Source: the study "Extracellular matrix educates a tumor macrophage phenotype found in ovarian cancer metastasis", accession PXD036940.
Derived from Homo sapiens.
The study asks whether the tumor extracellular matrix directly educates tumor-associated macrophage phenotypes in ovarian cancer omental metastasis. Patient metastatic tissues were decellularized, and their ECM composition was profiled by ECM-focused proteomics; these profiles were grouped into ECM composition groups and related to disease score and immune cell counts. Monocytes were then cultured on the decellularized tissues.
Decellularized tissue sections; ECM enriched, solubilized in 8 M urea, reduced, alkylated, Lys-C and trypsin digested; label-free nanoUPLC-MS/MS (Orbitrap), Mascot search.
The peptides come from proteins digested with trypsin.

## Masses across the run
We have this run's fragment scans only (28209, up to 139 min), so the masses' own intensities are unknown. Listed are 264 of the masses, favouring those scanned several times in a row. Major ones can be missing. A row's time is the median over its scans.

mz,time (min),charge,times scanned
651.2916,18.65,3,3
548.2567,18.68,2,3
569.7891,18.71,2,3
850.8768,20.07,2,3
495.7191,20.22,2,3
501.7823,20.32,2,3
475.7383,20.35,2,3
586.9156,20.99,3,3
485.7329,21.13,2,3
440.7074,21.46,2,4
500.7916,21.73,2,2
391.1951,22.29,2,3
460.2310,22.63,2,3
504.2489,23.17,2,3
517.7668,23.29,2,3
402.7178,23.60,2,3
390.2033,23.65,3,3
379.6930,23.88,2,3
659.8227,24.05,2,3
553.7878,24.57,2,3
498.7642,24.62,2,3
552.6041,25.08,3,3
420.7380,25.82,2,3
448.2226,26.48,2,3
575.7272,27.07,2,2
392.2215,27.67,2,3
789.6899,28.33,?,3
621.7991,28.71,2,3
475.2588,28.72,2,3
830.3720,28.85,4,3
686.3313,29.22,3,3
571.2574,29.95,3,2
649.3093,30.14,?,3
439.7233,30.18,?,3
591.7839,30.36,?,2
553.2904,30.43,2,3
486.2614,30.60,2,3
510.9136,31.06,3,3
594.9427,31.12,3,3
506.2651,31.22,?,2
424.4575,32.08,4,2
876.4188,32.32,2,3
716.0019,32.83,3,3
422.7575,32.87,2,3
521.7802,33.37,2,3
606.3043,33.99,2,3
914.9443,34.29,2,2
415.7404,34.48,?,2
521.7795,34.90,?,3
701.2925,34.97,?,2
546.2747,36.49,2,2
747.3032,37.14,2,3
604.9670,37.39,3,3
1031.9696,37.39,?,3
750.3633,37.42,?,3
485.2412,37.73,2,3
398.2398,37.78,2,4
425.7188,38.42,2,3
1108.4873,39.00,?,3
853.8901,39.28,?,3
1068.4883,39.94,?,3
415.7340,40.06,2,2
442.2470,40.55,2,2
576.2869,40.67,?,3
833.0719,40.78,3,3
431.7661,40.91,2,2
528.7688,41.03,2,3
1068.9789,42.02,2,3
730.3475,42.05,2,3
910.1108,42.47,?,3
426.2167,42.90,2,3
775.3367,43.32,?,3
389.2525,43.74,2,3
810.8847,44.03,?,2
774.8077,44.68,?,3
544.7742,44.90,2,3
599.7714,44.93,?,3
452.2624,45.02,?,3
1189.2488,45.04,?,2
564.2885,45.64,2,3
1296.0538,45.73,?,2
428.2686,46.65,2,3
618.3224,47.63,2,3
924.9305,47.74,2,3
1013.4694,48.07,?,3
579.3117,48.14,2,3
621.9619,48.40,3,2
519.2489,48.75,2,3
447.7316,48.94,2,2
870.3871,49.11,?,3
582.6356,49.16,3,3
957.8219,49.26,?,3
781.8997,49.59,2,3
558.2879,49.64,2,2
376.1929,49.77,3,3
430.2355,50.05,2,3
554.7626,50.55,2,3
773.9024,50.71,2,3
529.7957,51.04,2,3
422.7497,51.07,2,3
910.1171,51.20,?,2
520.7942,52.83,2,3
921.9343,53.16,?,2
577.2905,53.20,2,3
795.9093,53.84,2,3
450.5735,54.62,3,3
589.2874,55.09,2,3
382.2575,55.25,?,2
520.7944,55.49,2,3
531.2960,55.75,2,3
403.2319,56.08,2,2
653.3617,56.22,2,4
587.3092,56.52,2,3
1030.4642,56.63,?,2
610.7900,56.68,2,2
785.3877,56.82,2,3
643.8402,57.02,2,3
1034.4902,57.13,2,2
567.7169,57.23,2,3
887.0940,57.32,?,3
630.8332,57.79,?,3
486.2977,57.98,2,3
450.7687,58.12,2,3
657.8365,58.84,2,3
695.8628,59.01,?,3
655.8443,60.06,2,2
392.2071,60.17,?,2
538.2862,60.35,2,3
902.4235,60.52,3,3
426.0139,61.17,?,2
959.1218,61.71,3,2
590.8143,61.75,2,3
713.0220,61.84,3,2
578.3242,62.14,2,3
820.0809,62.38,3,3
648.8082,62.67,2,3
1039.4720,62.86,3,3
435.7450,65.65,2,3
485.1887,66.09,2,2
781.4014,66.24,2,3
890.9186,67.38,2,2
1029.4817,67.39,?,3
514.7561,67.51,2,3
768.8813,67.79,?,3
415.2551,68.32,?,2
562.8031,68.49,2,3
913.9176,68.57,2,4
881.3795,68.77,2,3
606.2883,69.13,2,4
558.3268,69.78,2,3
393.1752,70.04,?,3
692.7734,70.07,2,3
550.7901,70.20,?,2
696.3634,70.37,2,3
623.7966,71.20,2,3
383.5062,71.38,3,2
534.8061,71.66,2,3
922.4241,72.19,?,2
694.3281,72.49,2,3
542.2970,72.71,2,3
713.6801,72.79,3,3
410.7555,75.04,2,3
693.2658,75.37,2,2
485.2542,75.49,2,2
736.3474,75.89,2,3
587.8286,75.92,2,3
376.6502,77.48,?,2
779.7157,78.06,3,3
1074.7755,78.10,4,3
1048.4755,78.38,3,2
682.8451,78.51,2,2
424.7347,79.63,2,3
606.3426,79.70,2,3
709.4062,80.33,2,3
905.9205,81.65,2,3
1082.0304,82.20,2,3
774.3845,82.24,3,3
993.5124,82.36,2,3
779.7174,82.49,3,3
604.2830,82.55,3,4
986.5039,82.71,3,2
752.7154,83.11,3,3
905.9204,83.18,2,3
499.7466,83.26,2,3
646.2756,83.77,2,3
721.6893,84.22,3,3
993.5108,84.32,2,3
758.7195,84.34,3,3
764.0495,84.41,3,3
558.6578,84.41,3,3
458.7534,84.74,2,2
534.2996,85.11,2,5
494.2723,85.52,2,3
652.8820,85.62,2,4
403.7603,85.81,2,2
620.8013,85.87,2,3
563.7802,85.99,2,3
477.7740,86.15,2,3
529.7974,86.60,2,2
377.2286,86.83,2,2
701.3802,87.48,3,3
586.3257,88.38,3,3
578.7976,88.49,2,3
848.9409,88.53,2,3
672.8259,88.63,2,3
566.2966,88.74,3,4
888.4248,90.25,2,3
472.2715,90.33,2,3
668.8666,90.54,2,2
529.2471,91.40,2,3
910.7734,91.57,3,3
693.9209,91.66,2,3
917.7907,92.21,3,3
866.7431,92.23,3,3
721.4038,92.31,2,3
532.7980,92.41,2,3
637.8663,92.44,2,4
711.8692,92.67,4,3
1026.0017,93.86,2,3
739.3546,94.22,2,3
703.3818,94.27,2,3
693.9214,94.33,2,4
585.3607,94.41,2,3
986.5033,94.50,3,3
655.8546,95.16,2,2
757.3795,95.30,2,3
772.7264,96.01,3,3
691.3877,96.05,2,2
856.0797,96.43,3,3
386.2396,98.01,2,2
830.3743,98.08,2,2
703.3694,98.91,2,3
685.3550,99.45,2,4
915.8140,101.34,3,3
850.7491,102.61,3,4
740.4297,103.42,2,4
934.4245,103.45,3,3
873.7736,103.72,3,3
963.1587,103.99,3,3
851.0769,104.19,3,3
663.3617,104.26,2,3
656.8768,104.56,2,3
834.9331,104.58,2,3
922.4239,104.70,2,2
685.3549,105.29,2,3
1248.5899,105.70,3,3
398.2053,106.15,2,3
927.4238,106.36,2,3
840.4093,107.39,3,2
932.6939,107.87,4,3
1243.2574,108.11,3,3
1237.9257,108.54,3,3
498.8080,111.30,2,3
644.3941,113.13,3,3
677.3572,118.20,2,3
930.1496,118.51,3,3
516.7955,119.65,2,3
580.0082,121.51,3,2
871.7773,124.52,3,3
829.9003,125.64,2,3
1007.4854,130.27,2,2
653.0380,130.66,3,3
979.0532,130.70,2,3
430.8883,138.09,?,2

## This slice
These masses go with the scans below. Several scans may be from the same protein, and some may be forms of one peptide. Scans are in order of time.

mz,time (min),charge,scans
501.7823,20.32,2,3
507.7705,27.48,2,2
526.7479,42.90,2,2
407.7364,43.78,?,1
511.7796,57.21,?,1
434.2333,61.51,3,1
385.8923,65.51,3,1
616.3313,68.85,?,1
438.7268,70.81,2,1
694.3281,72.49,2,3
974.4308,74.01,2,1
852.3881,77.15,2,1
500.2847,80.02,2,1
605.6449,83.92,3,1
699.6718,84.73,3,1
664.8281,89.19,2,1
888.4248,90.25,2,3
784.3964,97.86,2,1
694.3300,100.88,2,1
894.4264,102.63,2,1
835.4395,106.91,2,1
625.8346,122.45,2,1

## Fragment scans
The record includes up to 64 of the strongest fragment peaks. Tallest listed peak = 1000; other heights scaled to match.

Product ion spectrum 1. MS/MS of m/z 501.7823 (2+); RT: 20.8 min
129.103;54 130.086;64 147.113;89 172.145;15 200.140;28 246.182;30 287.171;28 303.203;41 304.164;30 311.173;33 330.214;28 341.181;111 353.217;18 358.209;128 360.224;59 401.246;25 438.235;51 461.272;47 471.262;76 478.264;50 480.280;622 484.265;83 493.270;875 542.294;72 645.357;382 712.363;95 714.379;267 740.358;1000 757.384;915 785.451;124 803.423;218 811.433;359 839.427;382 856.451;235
Assignment: GAKTPSTNVK
P(correct): 0.99
Source protein: Palladin (PALLD, Q8WX93)
Matched peaks: y1-H2O at 129.103, y1-NH3 at 130.086, y1 at 147.113, int. AK-CO at 172.145, int. AK at 200.140, y2 at 246.182, a4 at 330.214, b4-NH3 at 341.181, b4 at 358.209, y3 at 360.224, b5-NH3 at 438.235, y4 at 461.272, p-NH3++ at 493.270, b6 at 542.294, y6 at 645.357, b8-NH3 at 740.358, b8 at 757.384, b9-NH3 at 839.427, b9 at 856.451

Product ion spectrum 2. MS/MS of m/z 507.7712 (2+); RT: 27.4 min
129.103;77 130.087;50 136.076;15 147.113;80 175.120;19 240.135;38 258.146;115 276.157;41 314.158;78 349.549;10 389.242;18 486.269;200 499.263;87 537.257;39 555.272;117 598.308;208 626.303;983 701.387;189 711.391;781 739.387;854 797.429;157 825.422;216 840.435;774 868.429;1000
Assignment: [+43.0058]-NRPGSALEK
P(correct): 0.85
Alternative assignments: something unlisted [0.15]
Source protein: Cytochrome b-c1 complex subunit 1, mitochondrial (UQCRC1, P31930)
Matched peaks: y1-H2O at 129.103, y1-NH3 at 130.087, y1 at 147.113, y2-H2O at 258.146, y2 at 276.157, b2 at 314.158, y3 at 389.242, p-NH3++ at 499.263, b5-H2O at 537.257, a6 at 598.308, b6 at 626.303, y7 at 701.387, a7 at 711.391, b7 at 739.387, a8 at 840.435, b8 at 868.429

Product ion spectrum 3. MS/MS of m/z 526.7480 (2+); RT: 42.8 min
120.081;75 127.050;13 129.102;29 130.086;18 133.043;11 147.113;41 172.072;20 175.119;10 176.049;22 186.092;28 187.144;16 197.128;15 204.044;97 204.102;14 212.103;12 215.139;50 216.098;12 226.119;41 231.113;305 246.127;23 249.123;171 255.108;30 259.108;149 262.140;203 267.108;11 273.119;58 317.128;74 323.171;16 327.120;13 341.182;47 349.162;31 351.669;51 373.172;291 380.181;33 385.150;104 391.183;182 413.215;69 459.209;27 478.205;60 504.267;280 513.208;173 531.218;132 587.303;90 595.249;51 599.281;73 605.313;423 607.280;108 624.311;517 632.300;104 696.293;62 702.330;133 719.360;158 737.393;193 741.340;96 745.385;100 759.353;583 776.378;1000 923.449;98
Assignment: EFGNTLEDK
P(correct): 0.99
Source protein: Apolipoprotein C-I (APOC1, P02654)
Matched peaks: immonium F at 120.081, y1-H2O at 129.102, y1-NH3 at 130.086, y1 at 147.113, int. GN at 172.072, int. TL-CO at 187.144, int. TL-H2O at 197.128, int. TL at 215.139, int. NT at 216.098, a2 at 249.123, int. GNT-H2O at 255.108, b2-H2O at 259.108, y2 at 262.140, int. GNT at 273.119, y6-NH3++ at 351.669, y3-H2O at 373.172, y7-NH3++ at 380.181, y3 at 391.183, int. TLED at 459.209, y4 at 504.267, b5-H2O at 531.218, y5-H2O at 587.303, y5 at 605.313, y6-NH3 at 702.330, y6 at 719.360, y7-NH3 at 759.353, y7 at 776.378, y8 at 923.449

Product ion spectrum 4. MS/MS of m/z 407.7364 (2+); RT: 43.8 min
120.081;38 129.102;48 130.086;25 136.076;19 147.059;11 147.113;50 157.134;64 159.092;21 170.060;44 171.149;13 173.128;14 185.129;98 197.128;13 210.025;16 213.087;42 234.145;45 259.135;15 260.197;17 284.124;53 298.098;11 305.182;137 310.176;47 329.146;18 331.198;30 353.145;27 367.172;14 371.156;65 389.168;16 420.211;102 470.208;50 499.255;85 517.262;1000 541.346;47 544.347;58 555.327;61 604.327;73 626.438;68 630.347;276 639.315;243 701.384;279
Assignment: IAIPDASK
P(correct): 0.99
Source protein: Dynactin subunit 3 (DCTN3, O75935)
Matched peaks: y1-H2O at 129.102, y1-NH3 at 130.086, y1 at 147.113, a2 at 157.134, b2 at 185.129, int. PD at 213.087, y2 at 234.145, y5++ at 259.135, int. PDA at 284.124, y3 at 305.182, int. PDAS at 371.156, y4 at 420.211, y5-H2O at 499.255, y5 at 517.262, y6 at 630.347, y7 at 701.384

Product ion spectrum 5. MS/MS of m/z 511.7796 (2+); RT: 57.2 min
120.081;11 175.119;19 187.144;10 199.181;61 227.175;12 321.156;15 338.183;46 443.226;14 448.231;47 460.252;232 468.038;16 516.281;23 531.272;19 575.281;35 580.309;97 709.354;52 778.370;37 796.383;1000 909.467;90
Assignment: LISEIEYR
P(correct): 0.99
Source protein: Palladin (PALLD, Q8WX93)
Matched peaks: y1 at 175.119, a2 at 199.181, b2 at 227.175, y2-NH3 at 321.156, y2 at 338.183, y4 at 580.309, y5 at 709.354, y6-H2O at 778.370, y6 at 796.383, y7 at 909.467

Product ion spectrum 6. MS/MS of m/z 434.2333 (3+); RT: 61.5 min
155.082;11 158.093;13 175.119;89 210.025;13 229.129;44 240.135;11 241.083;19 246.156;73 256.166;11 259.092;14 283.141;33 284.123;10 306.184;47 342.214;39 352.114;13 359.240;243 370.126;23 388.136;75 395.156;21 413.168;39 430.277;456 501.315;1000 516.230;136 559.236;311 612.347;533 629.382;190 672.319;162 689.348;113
Assignment: [+43.0058]-KEEELQAALAR
P(correct): 0.90
Source protein: Myosin-9 (MYH9, P35579) (or a close relative)
Matched peaks: y1-NH3 at 158.093, y1 at 175.119, y2-NH3 at 229.129, int. EE-H2O at 241.083, y2 at 246.156, int. AAL at 256.166, int. EE at 259.092, b2-H2O at 283.141, b2-NH3 at 284.123, y3-NH3 at 342.214, y3 at 359.240, int. EEE-H2O at 370.126, int. EEE at 388.136, b3-NH3 at 413.168, y4 at 430.277, y5 at 501.315, b4 at 559.236, y6-NH3 at 612.347, b5 at 672.319

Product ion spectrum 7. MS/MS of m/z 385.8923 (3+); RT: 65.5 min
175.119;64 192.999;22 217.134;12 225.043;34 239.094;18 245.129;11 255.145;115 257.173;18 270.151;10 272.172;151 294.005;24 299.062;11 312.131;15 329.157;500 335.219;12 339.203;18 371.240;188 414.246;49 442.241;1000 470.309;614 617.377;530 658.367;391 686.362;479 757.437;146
Assignment: RGDLPFVVPR
P(correct): 0.99
Source protein: Myosin-9 (MYH9, P35579)
Matched peaks: y1 at 175.119, int. PF-CO at 217.134, int. PF at 245.129, y2-NH3 at 255.145, b5++ at 270.151, y2 at 272.172, b3-NH3 at 312.131, b3 at 329.157, y3 at 371.240, a4 at 414.246, b4 at 442.241, y4 at 470.309, y5 at 617.377, a6 at 658.367, b6 at 686.362

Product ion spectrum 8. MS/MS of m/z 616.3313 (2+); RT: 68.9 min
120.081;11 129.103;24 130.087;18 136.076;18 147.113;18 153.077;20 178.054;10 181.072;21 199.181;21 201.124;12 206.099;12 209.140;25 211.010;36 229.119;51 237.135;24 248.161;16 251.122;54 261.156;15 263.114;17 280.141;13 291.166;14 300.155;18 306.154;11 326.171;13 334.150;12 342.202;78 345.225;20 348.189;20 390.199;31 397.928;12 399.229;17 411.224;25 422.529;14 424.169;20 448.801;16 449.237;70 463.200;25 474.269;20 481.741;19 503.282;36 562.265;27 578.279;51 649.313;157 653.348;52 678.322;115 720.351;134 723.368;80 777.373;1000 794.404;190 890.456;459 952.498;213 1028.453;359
Assignment: LDILGAAETGSGK
P(correct): 0.99
Source protein: ATP-dependent RNA helicase DDX24 (DDX24, Q9GZR7)
Matched peaks: y1-H2O at 129.103, y1-NH3 at 130.087, y1 at 147.113, a2 at 201.124, b2 at 229.119, y3 at 291.166, b3 at 342.202, y4 at 348.189, y5 at 449.237, y6 at 578.279, y7 at 649.313, y8 at 720.351, y9 at 777.373, y10 at 890.456

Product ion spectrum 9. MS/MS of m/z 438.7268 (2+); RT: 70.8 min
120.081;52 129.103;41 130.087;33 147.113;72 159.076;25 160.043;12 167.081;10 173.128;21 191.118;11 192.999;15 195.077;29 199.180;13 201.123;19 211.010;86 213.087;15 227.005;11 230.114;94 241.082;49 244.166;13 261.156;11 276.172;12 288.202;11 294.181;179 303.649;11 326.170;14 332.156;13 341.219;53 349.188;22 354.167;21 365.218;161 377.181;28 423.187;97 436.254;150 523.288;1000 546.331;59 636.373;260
Assignment: [-17.0265]-QEISAAFK
P(correct): 0.99
Source protein: Annexin A5 (ANXA5, P08758)
Matched peaks: immonium F at 120.081, y1-H2O at 129.103, y1-NH3 at 130.087, y1 at 147.113, int. SA at 159.076, int. IS-CO at 173.128, int. IS at 201.123, a2 at 213.087, int. SAA at 230.114, b2 at 241.082, y2-H2O at 276.172, y2 at 294.181, a3 at 326.170, b3 at 354.167, y3 at 365.218, int. SAAF at 377.181, b4-H2O at 423.187, y4 at 436.254, y5 at 523.288, y6 at 636.373

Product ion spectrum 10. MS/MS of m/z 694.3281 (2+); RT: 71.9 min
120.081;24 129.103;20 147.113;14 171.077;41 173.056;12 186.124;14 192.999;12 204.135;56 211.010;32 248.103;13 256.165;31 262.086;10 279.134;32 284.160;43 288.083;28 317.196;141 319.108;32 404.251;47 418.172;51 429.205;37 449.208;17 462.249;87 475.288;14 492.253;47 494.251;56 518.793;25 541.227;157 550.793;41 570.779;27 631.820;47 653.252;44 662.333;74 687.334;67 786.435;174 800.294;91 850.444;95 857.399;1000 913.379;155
Assignment: [+43.0058]-EDLHDM[+15.9949]LASLGK
P(correct): 0.90
Source protein: Myosin regulatory light chain 12A (MYL12A, P19105) (or a close relative)
Matched peaks: y1-H2O at 129.103, y1 at 147.113, b1 at 173.056, y2-H2O at 186.124, y2 at 204.135, b2 at 288.083, y4 at 404.251, y9-CH4SO++ at 462.249, y5 at 475.288, y9++ at 494.251, y10-CH4SO++ at 518.793, y10++ at 550.793, b5 at 653.252, p-CH4SO++ at 662.333, y8-CH4SO at 786.435, b6 at 800.294, y8 at 850.444, b7 at 913.379

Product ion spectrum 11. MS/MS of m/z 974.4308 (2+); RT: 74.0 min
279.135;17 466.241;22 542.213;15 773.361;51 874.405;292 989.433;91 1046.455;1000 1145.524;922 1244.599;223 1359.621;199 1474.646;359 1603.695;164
Assignment: GSSLEDDVVGDTSGYYQR
P(correct): 0.99
Source protein: Annexin A5 (ANXA5, P08758)
Matched peaks: y3 at 466.241, y6 at 773.361, y7 at 874.405, y8 at 989.433, y9 at 1046.455, y10 at 1145.524, y11 at 1244.599, y12 at 1359.621, y13 at 1474.646, y14 at 1603.695

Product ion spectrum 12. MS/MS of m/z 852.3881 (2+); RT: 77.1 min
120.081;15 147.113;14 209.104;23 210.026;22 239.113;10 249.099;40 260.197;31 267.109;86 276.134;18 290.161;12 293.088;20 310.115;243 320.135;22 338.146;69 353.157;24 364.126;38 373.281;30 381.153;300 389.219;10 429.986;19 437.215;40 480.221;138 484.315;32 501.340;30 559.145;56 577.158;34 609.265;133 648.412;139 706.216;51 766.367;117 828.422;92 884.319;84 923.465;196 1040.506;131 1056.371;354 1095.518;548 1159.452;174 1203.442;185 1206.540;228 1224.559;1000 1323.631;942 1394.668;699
Assignment: [+43.0058]-EHAVEGDC[+57.0215]DFQLLK
P(correct): 0.90
Source protein: Alpha-2-HS-glycoprotein (AHSG, P02765)
Matched peaks: immonium F at 120.081, y1 at 147.113, int. HA at 209.104, y2 at 260.197, int. FQ at 276.134, b2 at 310.115, a3 at 353.157, y3 at 373.281, b3 at 381.153, int. FQL at 389.219, int. HAVE at 437.215, b4 at 480.221, y4-NH3 at 484.315, y4 at 501.340, b5 at 609.265, y5 at 648.412, y13++ at 766.367, y7 at 923.465, b9 at 1056.371, y9 at 1095.518, b10 at 1203.442, y10-H2O at 1206.540, y10 at 1224.559, y11 at 1323.631, y12 at 1394.668

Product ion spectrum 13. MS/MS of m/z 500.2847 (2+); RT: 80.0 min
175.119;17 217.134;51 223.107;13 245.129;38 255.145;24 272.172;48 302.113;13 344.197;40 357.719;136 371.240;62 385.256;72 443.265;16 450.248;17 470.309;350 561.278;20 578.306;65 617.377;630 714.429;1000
Against scan 7, the neutral mass is about 156.10 Da lighter. Shared peaks include scan 7's y1, y2, y3, y4 and y5.
Assignment: GDLPFVVPR
P(correct): 0.99
Source protein: Myosin-9 (MYH9, P35579)
Matched peaks: y1 at 175.119, int. PF-CO at 217.134, int. PF at 245.129, y2-NH3 at 255.145, y2 at 272.172, int. PFV at 344.197, y6++ at 357.719, y3 at 371.240, int. PFVV at 443.265, y4 at 470.309, y5 at 617.377, y6 at 714.429

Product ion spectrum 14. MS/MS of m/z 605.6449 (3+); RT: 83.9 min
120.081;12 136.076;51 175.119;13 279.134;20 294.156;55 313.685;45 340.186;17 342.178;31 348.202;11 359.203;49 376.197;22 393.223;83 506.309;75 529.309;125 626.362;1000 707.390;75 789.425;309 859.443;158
Assignment: [+43.0058]-HIVLSGGSTMYPGLPSR
P(correct): 0.85
Alternative assignments: something unlisted [0.15]
Source protein: Actin-related protein 2 (ACTR2, P61160)
Matched peaks: immonium Y at 136.076, y1 at 175.119, b2 at 294.156, y6++ at 313.685, y3-NH3 at 342.178, y3 at 359.203, b3 at 393.223, b4 at 506.309, y5 at 529.309, y6 at 626.362, b7 at 707.390, y7 at 789.425

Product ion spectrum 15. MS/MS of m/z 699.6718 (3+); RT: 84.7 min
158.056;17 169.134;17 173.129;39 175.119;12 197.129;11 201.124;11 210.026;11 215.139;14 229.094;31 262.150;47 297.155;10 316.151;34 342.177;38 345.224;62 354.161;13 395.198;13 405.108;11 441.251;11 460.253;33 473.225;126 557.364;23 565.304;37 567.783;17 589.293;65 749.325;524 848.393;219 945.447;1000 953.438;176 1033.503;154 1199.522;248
Assignment: [+43.0058]-NALVSHLDGTTPVC[+57.0215]EDIGR
P(correct): 0.90
Source protein: Cytochrome b-c1 complex subunit 1, mitochondrial (UQCRC1, P31930)
Matched peaks: b1 at 158.056, int. PV-CO at 169.134, y1 at 175.119, int. PV at 197.129, b2 at 229.094, b3 at 342.177, y3 at 345.224, int. C[+57.0215]ED at 405.108, b4 at 441.251, y4 at 460.253, y8++ at 473.225, b11-H2O++ at 567.783, y5 at 589.293, y6 at 749.325, y7 at 848.393, y8 at 945.447, b18-NH3++ at 953.438, b10-H2O at 1033.503

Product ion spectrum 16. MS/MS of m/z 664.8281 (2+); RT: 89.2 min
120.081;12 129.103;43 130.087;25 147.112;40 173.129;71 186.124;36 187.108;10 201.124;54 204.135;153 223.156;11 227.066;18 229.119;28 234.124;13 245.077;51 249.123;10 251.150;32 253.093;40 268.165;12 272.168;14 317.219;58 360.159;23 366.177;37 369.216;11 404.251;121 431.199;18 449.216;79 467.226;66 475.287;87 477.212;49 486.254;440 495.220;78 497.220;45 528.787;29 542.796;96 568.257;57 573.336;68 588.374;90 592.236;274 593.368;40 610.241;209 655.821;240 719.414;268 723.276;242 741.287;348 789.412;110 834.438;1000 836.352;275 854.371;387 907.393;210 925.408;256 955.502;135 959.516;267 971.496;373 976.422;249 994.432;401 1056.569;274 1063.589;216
Compared with scan 10, this peptide measures about 59.00 Da lighter. The peaks in common include scan 10's y1, y2, y4 and y5. Shifted by that mass: scan 10's b6 to 741.287, b7 to 854.371.
Assignment: EDLHDMLASLGK
P(correct): 0.99
Source protein: Myosin regulatory light chain 12A (MYL12A, P19105) (or a close relative)
Matched peaks: y1-H2O at 129.103, y1-NH3 at 130.087, y1 at 147.112, int. SL-CO at 173.129, y2-H2O at 186.124, y2-NH3 at 187.108, int. SL at 201.124, y2 at 204.135, int. LH-CO at 223.156, b2-H2O at 227.066, int. DL at 229.119, b2 at 245.077, int. LH at 251.150, int. HD at 253.093, y3 at 317.219, int. DML at 360.159, int. DLH at 366.177, y4 at 404.251, int. DMLA at 431.199, a4 at 467.226, y5 at 475.287, b4-H2O at 477.212, y9++ at 486.254, b4 at 495.220, int. LHDM at 497.220, y10++ at 542.796, y6 at 588.374, b5-H2O at 592.236, b5 at 610.241, p-H2O++ at 655.821, y7 at 719.414, b6-H2O at 723.276, b6 at 741.287, y8 at 834.438, b7-H2O at 836.352, b7 at 854.371, b8-H2O at 907.393, b8 at 925.408, y9 at 971.496, b9-H2O at 994.432

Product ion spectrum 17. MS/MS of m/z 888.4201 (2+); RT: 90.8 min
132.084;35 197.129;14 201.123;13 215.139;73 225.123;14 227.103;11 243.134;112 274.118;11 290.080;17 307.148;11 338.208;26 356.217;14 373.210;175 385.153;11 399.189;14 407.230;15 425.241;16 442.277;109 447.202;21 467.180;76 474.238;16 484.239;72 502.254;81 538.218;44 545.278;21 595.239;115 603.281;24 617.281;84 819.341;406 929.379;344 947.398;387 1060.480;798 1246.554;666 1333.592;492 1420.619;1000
Assignment: ELLSSWLQSDDEPEK
P(correct): 0.99
Source protein: Inter-alpha-trypsin inhibitor heavy chain H5 (ITIH5, Q86UX2)
Matched peaks: int. LS at 201.123, a2 at 215.139, b2-H2O at 225.123, int. EP at 227.103, b2 at 243.134, int. SW at 274.118, b3-H2O at 338.208, b3 at 356.217, y3 at 373.210, b4-H2O at 425.241, int. LSSW at 474.238, y4-H2O at 484.239, y4 at 502.254, y5 at 617.281, y7 at 819.341, y8-H2O at 929.379, y8 at 947.398, y9 at 1060.480, y10 at 1246.554, y11 at 1333.592, y12 at 1420.619

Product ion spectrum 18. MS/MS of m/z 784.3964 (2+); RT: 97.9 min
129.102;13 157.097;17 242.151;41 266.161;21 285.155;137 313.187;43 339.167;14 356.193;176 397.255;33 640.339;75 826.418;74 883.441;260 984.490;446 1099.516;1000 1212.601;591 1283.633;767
Assignment: [+43.0058]-LQALDTGWNELHK
P(correct): 0.80
Alternative assignments: something unlisted [0.20]
Source protein: Spectrin beta chain, non-erythrocytic 1 (SPTBN1, Q01082), if the peptide is right
Matched peaks: a1 at 129.102, b1 at 157.097, y2-H2O at 266.161, b2 at 285.155, int. QAL at 313.187, b3-NH3 at 339.167, b3 at 356.193, y3 at 397.255, y5 at 640.339, y6 at 826.418, y7 at 883.441, y8 at 984.490, y9 at 1099.516, y10 at 1212.601, y11 at 1283.633

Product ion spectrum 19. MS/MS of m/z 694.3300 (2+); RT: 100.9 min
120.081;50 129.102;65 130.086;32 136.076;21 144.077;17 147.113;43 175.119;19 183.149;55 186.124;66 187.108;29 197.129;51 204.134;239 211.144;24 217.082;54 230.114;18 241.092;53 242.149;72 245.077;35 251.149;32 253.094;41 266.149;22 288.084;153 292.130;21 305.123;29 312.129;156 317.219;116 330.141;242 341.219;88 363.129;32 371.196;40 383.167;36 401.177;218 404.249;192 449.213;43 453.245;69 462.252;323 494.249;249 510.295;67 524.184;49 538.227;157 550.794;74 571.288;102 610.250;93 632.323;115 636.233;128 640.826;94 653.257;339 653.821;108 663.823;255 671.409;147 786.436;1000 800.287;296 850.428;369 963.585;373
Same precursor as scan 10, but 29 min later. Shared peaks include scan 10's b5, b6, y1, y2, y4, y8, y9++ and y10++.
Assignment: [+43.0058]-EDLHDM[+15.9949]LASLGK
P(correct): 0.90
Source protein: Myosin regulatory light chain 12A (MYL12A, P19105) (or a close relative)
Matched peaks: y1-H2O at 129.102, y1-NH3 at 130.086, y1 at 147.113, y2-H2O at 186.124, y2-NH3 at 187.108, y2 at 204.134, b2 at 288.084, y3 at 317.219, y4 at 404.249, y9-CH4SO++ at 462.252, y9++ at 494.249, b4 at 538.227, y10++ at 550.794, b5 at 653.257, y7-CH4SO at 671.409, y8-CH4SO at 786.436, b6 at 800.287, y8 at 850.428

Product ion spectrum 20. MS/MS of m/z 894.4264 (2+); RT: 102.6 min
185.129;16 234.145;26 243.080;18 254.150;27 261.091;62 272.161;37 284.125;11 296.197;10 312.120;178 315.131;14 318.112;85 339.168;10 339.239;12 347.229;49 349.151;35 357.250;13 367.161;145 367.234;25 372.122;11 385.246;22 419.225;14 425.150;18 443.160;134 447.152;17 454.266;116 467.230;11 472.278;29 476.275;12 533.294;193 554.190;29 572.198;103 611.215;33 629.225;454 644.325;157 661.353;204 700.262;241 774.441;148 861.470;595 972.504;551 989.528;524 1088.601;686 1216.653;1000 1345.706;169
Assignment: [-17.0265]-QAEMEGAVQSIQGELSK
P(correct): 0.99
Source protein: Caveolae-associated protein 1 (CAVIN1, Q6NZI2)
Matched peaks: y2 at 234.145, int. EM-H2O at 243.080, int. EM at 261.091, a3 at 284.125, b3 at 312.120, int. QGE at 315.131, int. MEG at 318.112, y3 at 347.229, b4-H2O at 425.150, b4 at 443.160, int. EMEG at 447.152, y4 at 476.275, y5 at 533.294, b5-H2O at 554.190, b5 at 572.198, b6-H2O at 611.215, b6 at 629.225, y6-NH3 at 644.325, y6 at 661.353, b7 at 700.262, y7 at 774.441, y8 at 861.470, y9-NH3 at 972.504, y9 at 989.528, y10 at 1088.601, y12 at 1216.653, y13 at 1345.706

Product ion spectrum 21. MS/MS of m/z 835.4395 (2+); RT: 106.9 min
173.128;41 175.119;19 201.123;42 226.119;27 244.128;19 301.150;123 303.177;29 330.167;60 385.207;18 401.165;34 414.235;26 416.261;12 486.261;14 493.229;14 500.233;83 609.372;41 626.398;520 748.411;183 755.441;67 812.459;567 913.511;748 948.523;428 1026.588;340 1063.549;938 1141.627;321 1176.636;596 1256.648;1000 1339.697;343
Assignment: [+43.0058]-TVGIDDLTGEPLIQR
P(correct): 0.85
Alternative assignments: something unlisted [0.15]
Source protein: GTP:AMP phosphotransferase AK3, mitochondrial (AK3, Q9UIJ7)
Matched peaks: y1 at 175.119, b2-H2O at 226.119, b2 at 244.128, b3 at 301.150, y2 at 303.177, int. DLT at 330.167, int. VGID at 385.207, int. GIDD at 401.165, b4 at 414.235, y3 at 416.261, y5-NH3 at 609.372, y5 at 626.398, y6 at 755.441, y7 at 812.459, y8 at 913.511, y9 at 1026.588, y10 at 1141.627, y11 at 1256.648

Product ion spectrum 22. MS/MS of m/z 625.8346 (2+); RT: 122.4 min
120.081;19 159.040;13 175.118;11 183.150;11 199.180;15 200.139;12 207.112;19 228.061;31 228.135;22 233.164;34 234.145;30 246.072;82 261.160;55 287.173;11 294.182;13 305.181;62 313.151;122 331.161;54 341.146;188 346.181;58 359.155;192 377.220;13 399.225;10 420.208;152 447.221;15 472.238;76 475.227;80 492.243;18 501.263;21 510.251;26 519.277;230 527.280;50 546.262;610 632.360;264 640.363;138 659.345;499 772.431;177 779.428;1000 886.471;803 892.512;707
Assignment: [+43.0058]-DSLIFLVDASK
P(correct): 0.85
Alternative assignments: something unlisted [0.15]
Source protein: X-ray repair cross-complementing protein 6 (XRCC6, P12956)
Matched peaks: immonium F at 120.081, b1 at 159.040, b2-H2O at 228.061, int. IF-CO at 233.164, y2 at 234.145, b2 at 246.072, int. IF at 261.160, y3-H2O at 287.173, y3 at 305.181, a3 at 331.161, b3-H2O at 341.146, b3 at 359.155, int. LVDA at 399.225, y4 at 420.208, b4 at 472.238, y5-H2O at 501.263, y5 at 519.277, y6 at 632.360, y7 at 779.428, y8 at 892.512

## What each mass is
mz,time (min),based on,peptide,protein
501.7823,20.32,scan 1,GAKTPSTNVK,PALLD
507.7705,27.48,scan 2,[+43.0058]-NRPGSALEK,UQCRC1
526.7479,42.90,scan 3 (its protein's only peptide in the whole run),EFGNTLEDK,APOC1 (rests on one peptide)
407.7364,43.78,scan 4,IAIPDASK,DCTN3
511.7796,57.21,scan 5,LISEIEYR,PALLD
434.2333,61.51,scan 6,[+43.0058]-KEEELQAALAR,MYH9 (or a close relative)
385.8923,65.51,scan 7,RGDLPFVVPR,MYH9
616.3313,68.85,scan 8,LDILGAAETGSGK,DDX24
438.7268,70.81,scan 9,[-17.0265]-QEISAAFK,ANXA5
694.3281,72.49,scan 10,[+43.0058]-EDLHDM[+15.9949]LASLGK,MYL12A (or a close relative)
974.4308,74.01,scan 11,GSSLEDDVVGDTSGYYQR,ANXA5
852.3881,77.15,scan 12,[+43.0058]-EHAVEGDC[+57.0215]DFQLLK,AHSG
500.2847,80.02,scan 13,GDLPFVVPR,MYH9
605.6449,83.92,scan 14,[+43.0058]-HIVLSGGSTMYPGLPSR,ACTR2
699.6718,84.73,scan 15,[+43.0058]-NALVSHLDGTTPVC[+57.0215]EDIGR,UQCRC1
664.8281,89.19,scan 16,EDLHDMLASLGK,MYL12A (or a close relative)
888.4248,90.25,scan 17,ELLSSWLQSDDEPEK,ITIH5
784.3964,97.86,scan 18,[+43.0058]-LQALDTGWNELHK (uncertain),"SPTBN1, if the peptide is right"
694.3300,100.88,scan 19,[+43.0058]-EDLHDM[+15.9949]LASLGK,MYL12A (or a close relative)
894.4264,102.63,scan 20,[-17.0265]-QAEMEGAVQSIQGELSK,CAVIN1
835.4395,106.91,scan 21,[+43.0058]-TVGIDDLTGEPLIQR,AK3
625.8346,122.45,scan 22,[+43.0058]-DSLIFLVDASK,XRCC6

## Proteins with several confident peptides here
- Scans 1 and 5: 2 peptides of Palladin (PALLD, Q8WX93). These scans cover residues 144-153 and 968-975 of its 1383 residues.
- Scans 2 and 15: 2 peptides of Cytochrome b-c1 complex subunit 1, mitochondrial (UQCRC1, P31930). These scans cover residues 103-111 and 397-415 of its 480 residues.
- Scans 6, 7 and 13: 3 peptides of Myosin-9 (MYH9, P35579). These scans cover residues 1081-1091 and 1923-1932 of its 1960 residues. 1 of the peptides could also come from a close relative.
- Scans 9 and 11: 2 peptides of Annexin A5 (ANXA5, P08758). These scans cover residues 51-58 and 134-151 of its 320 residues.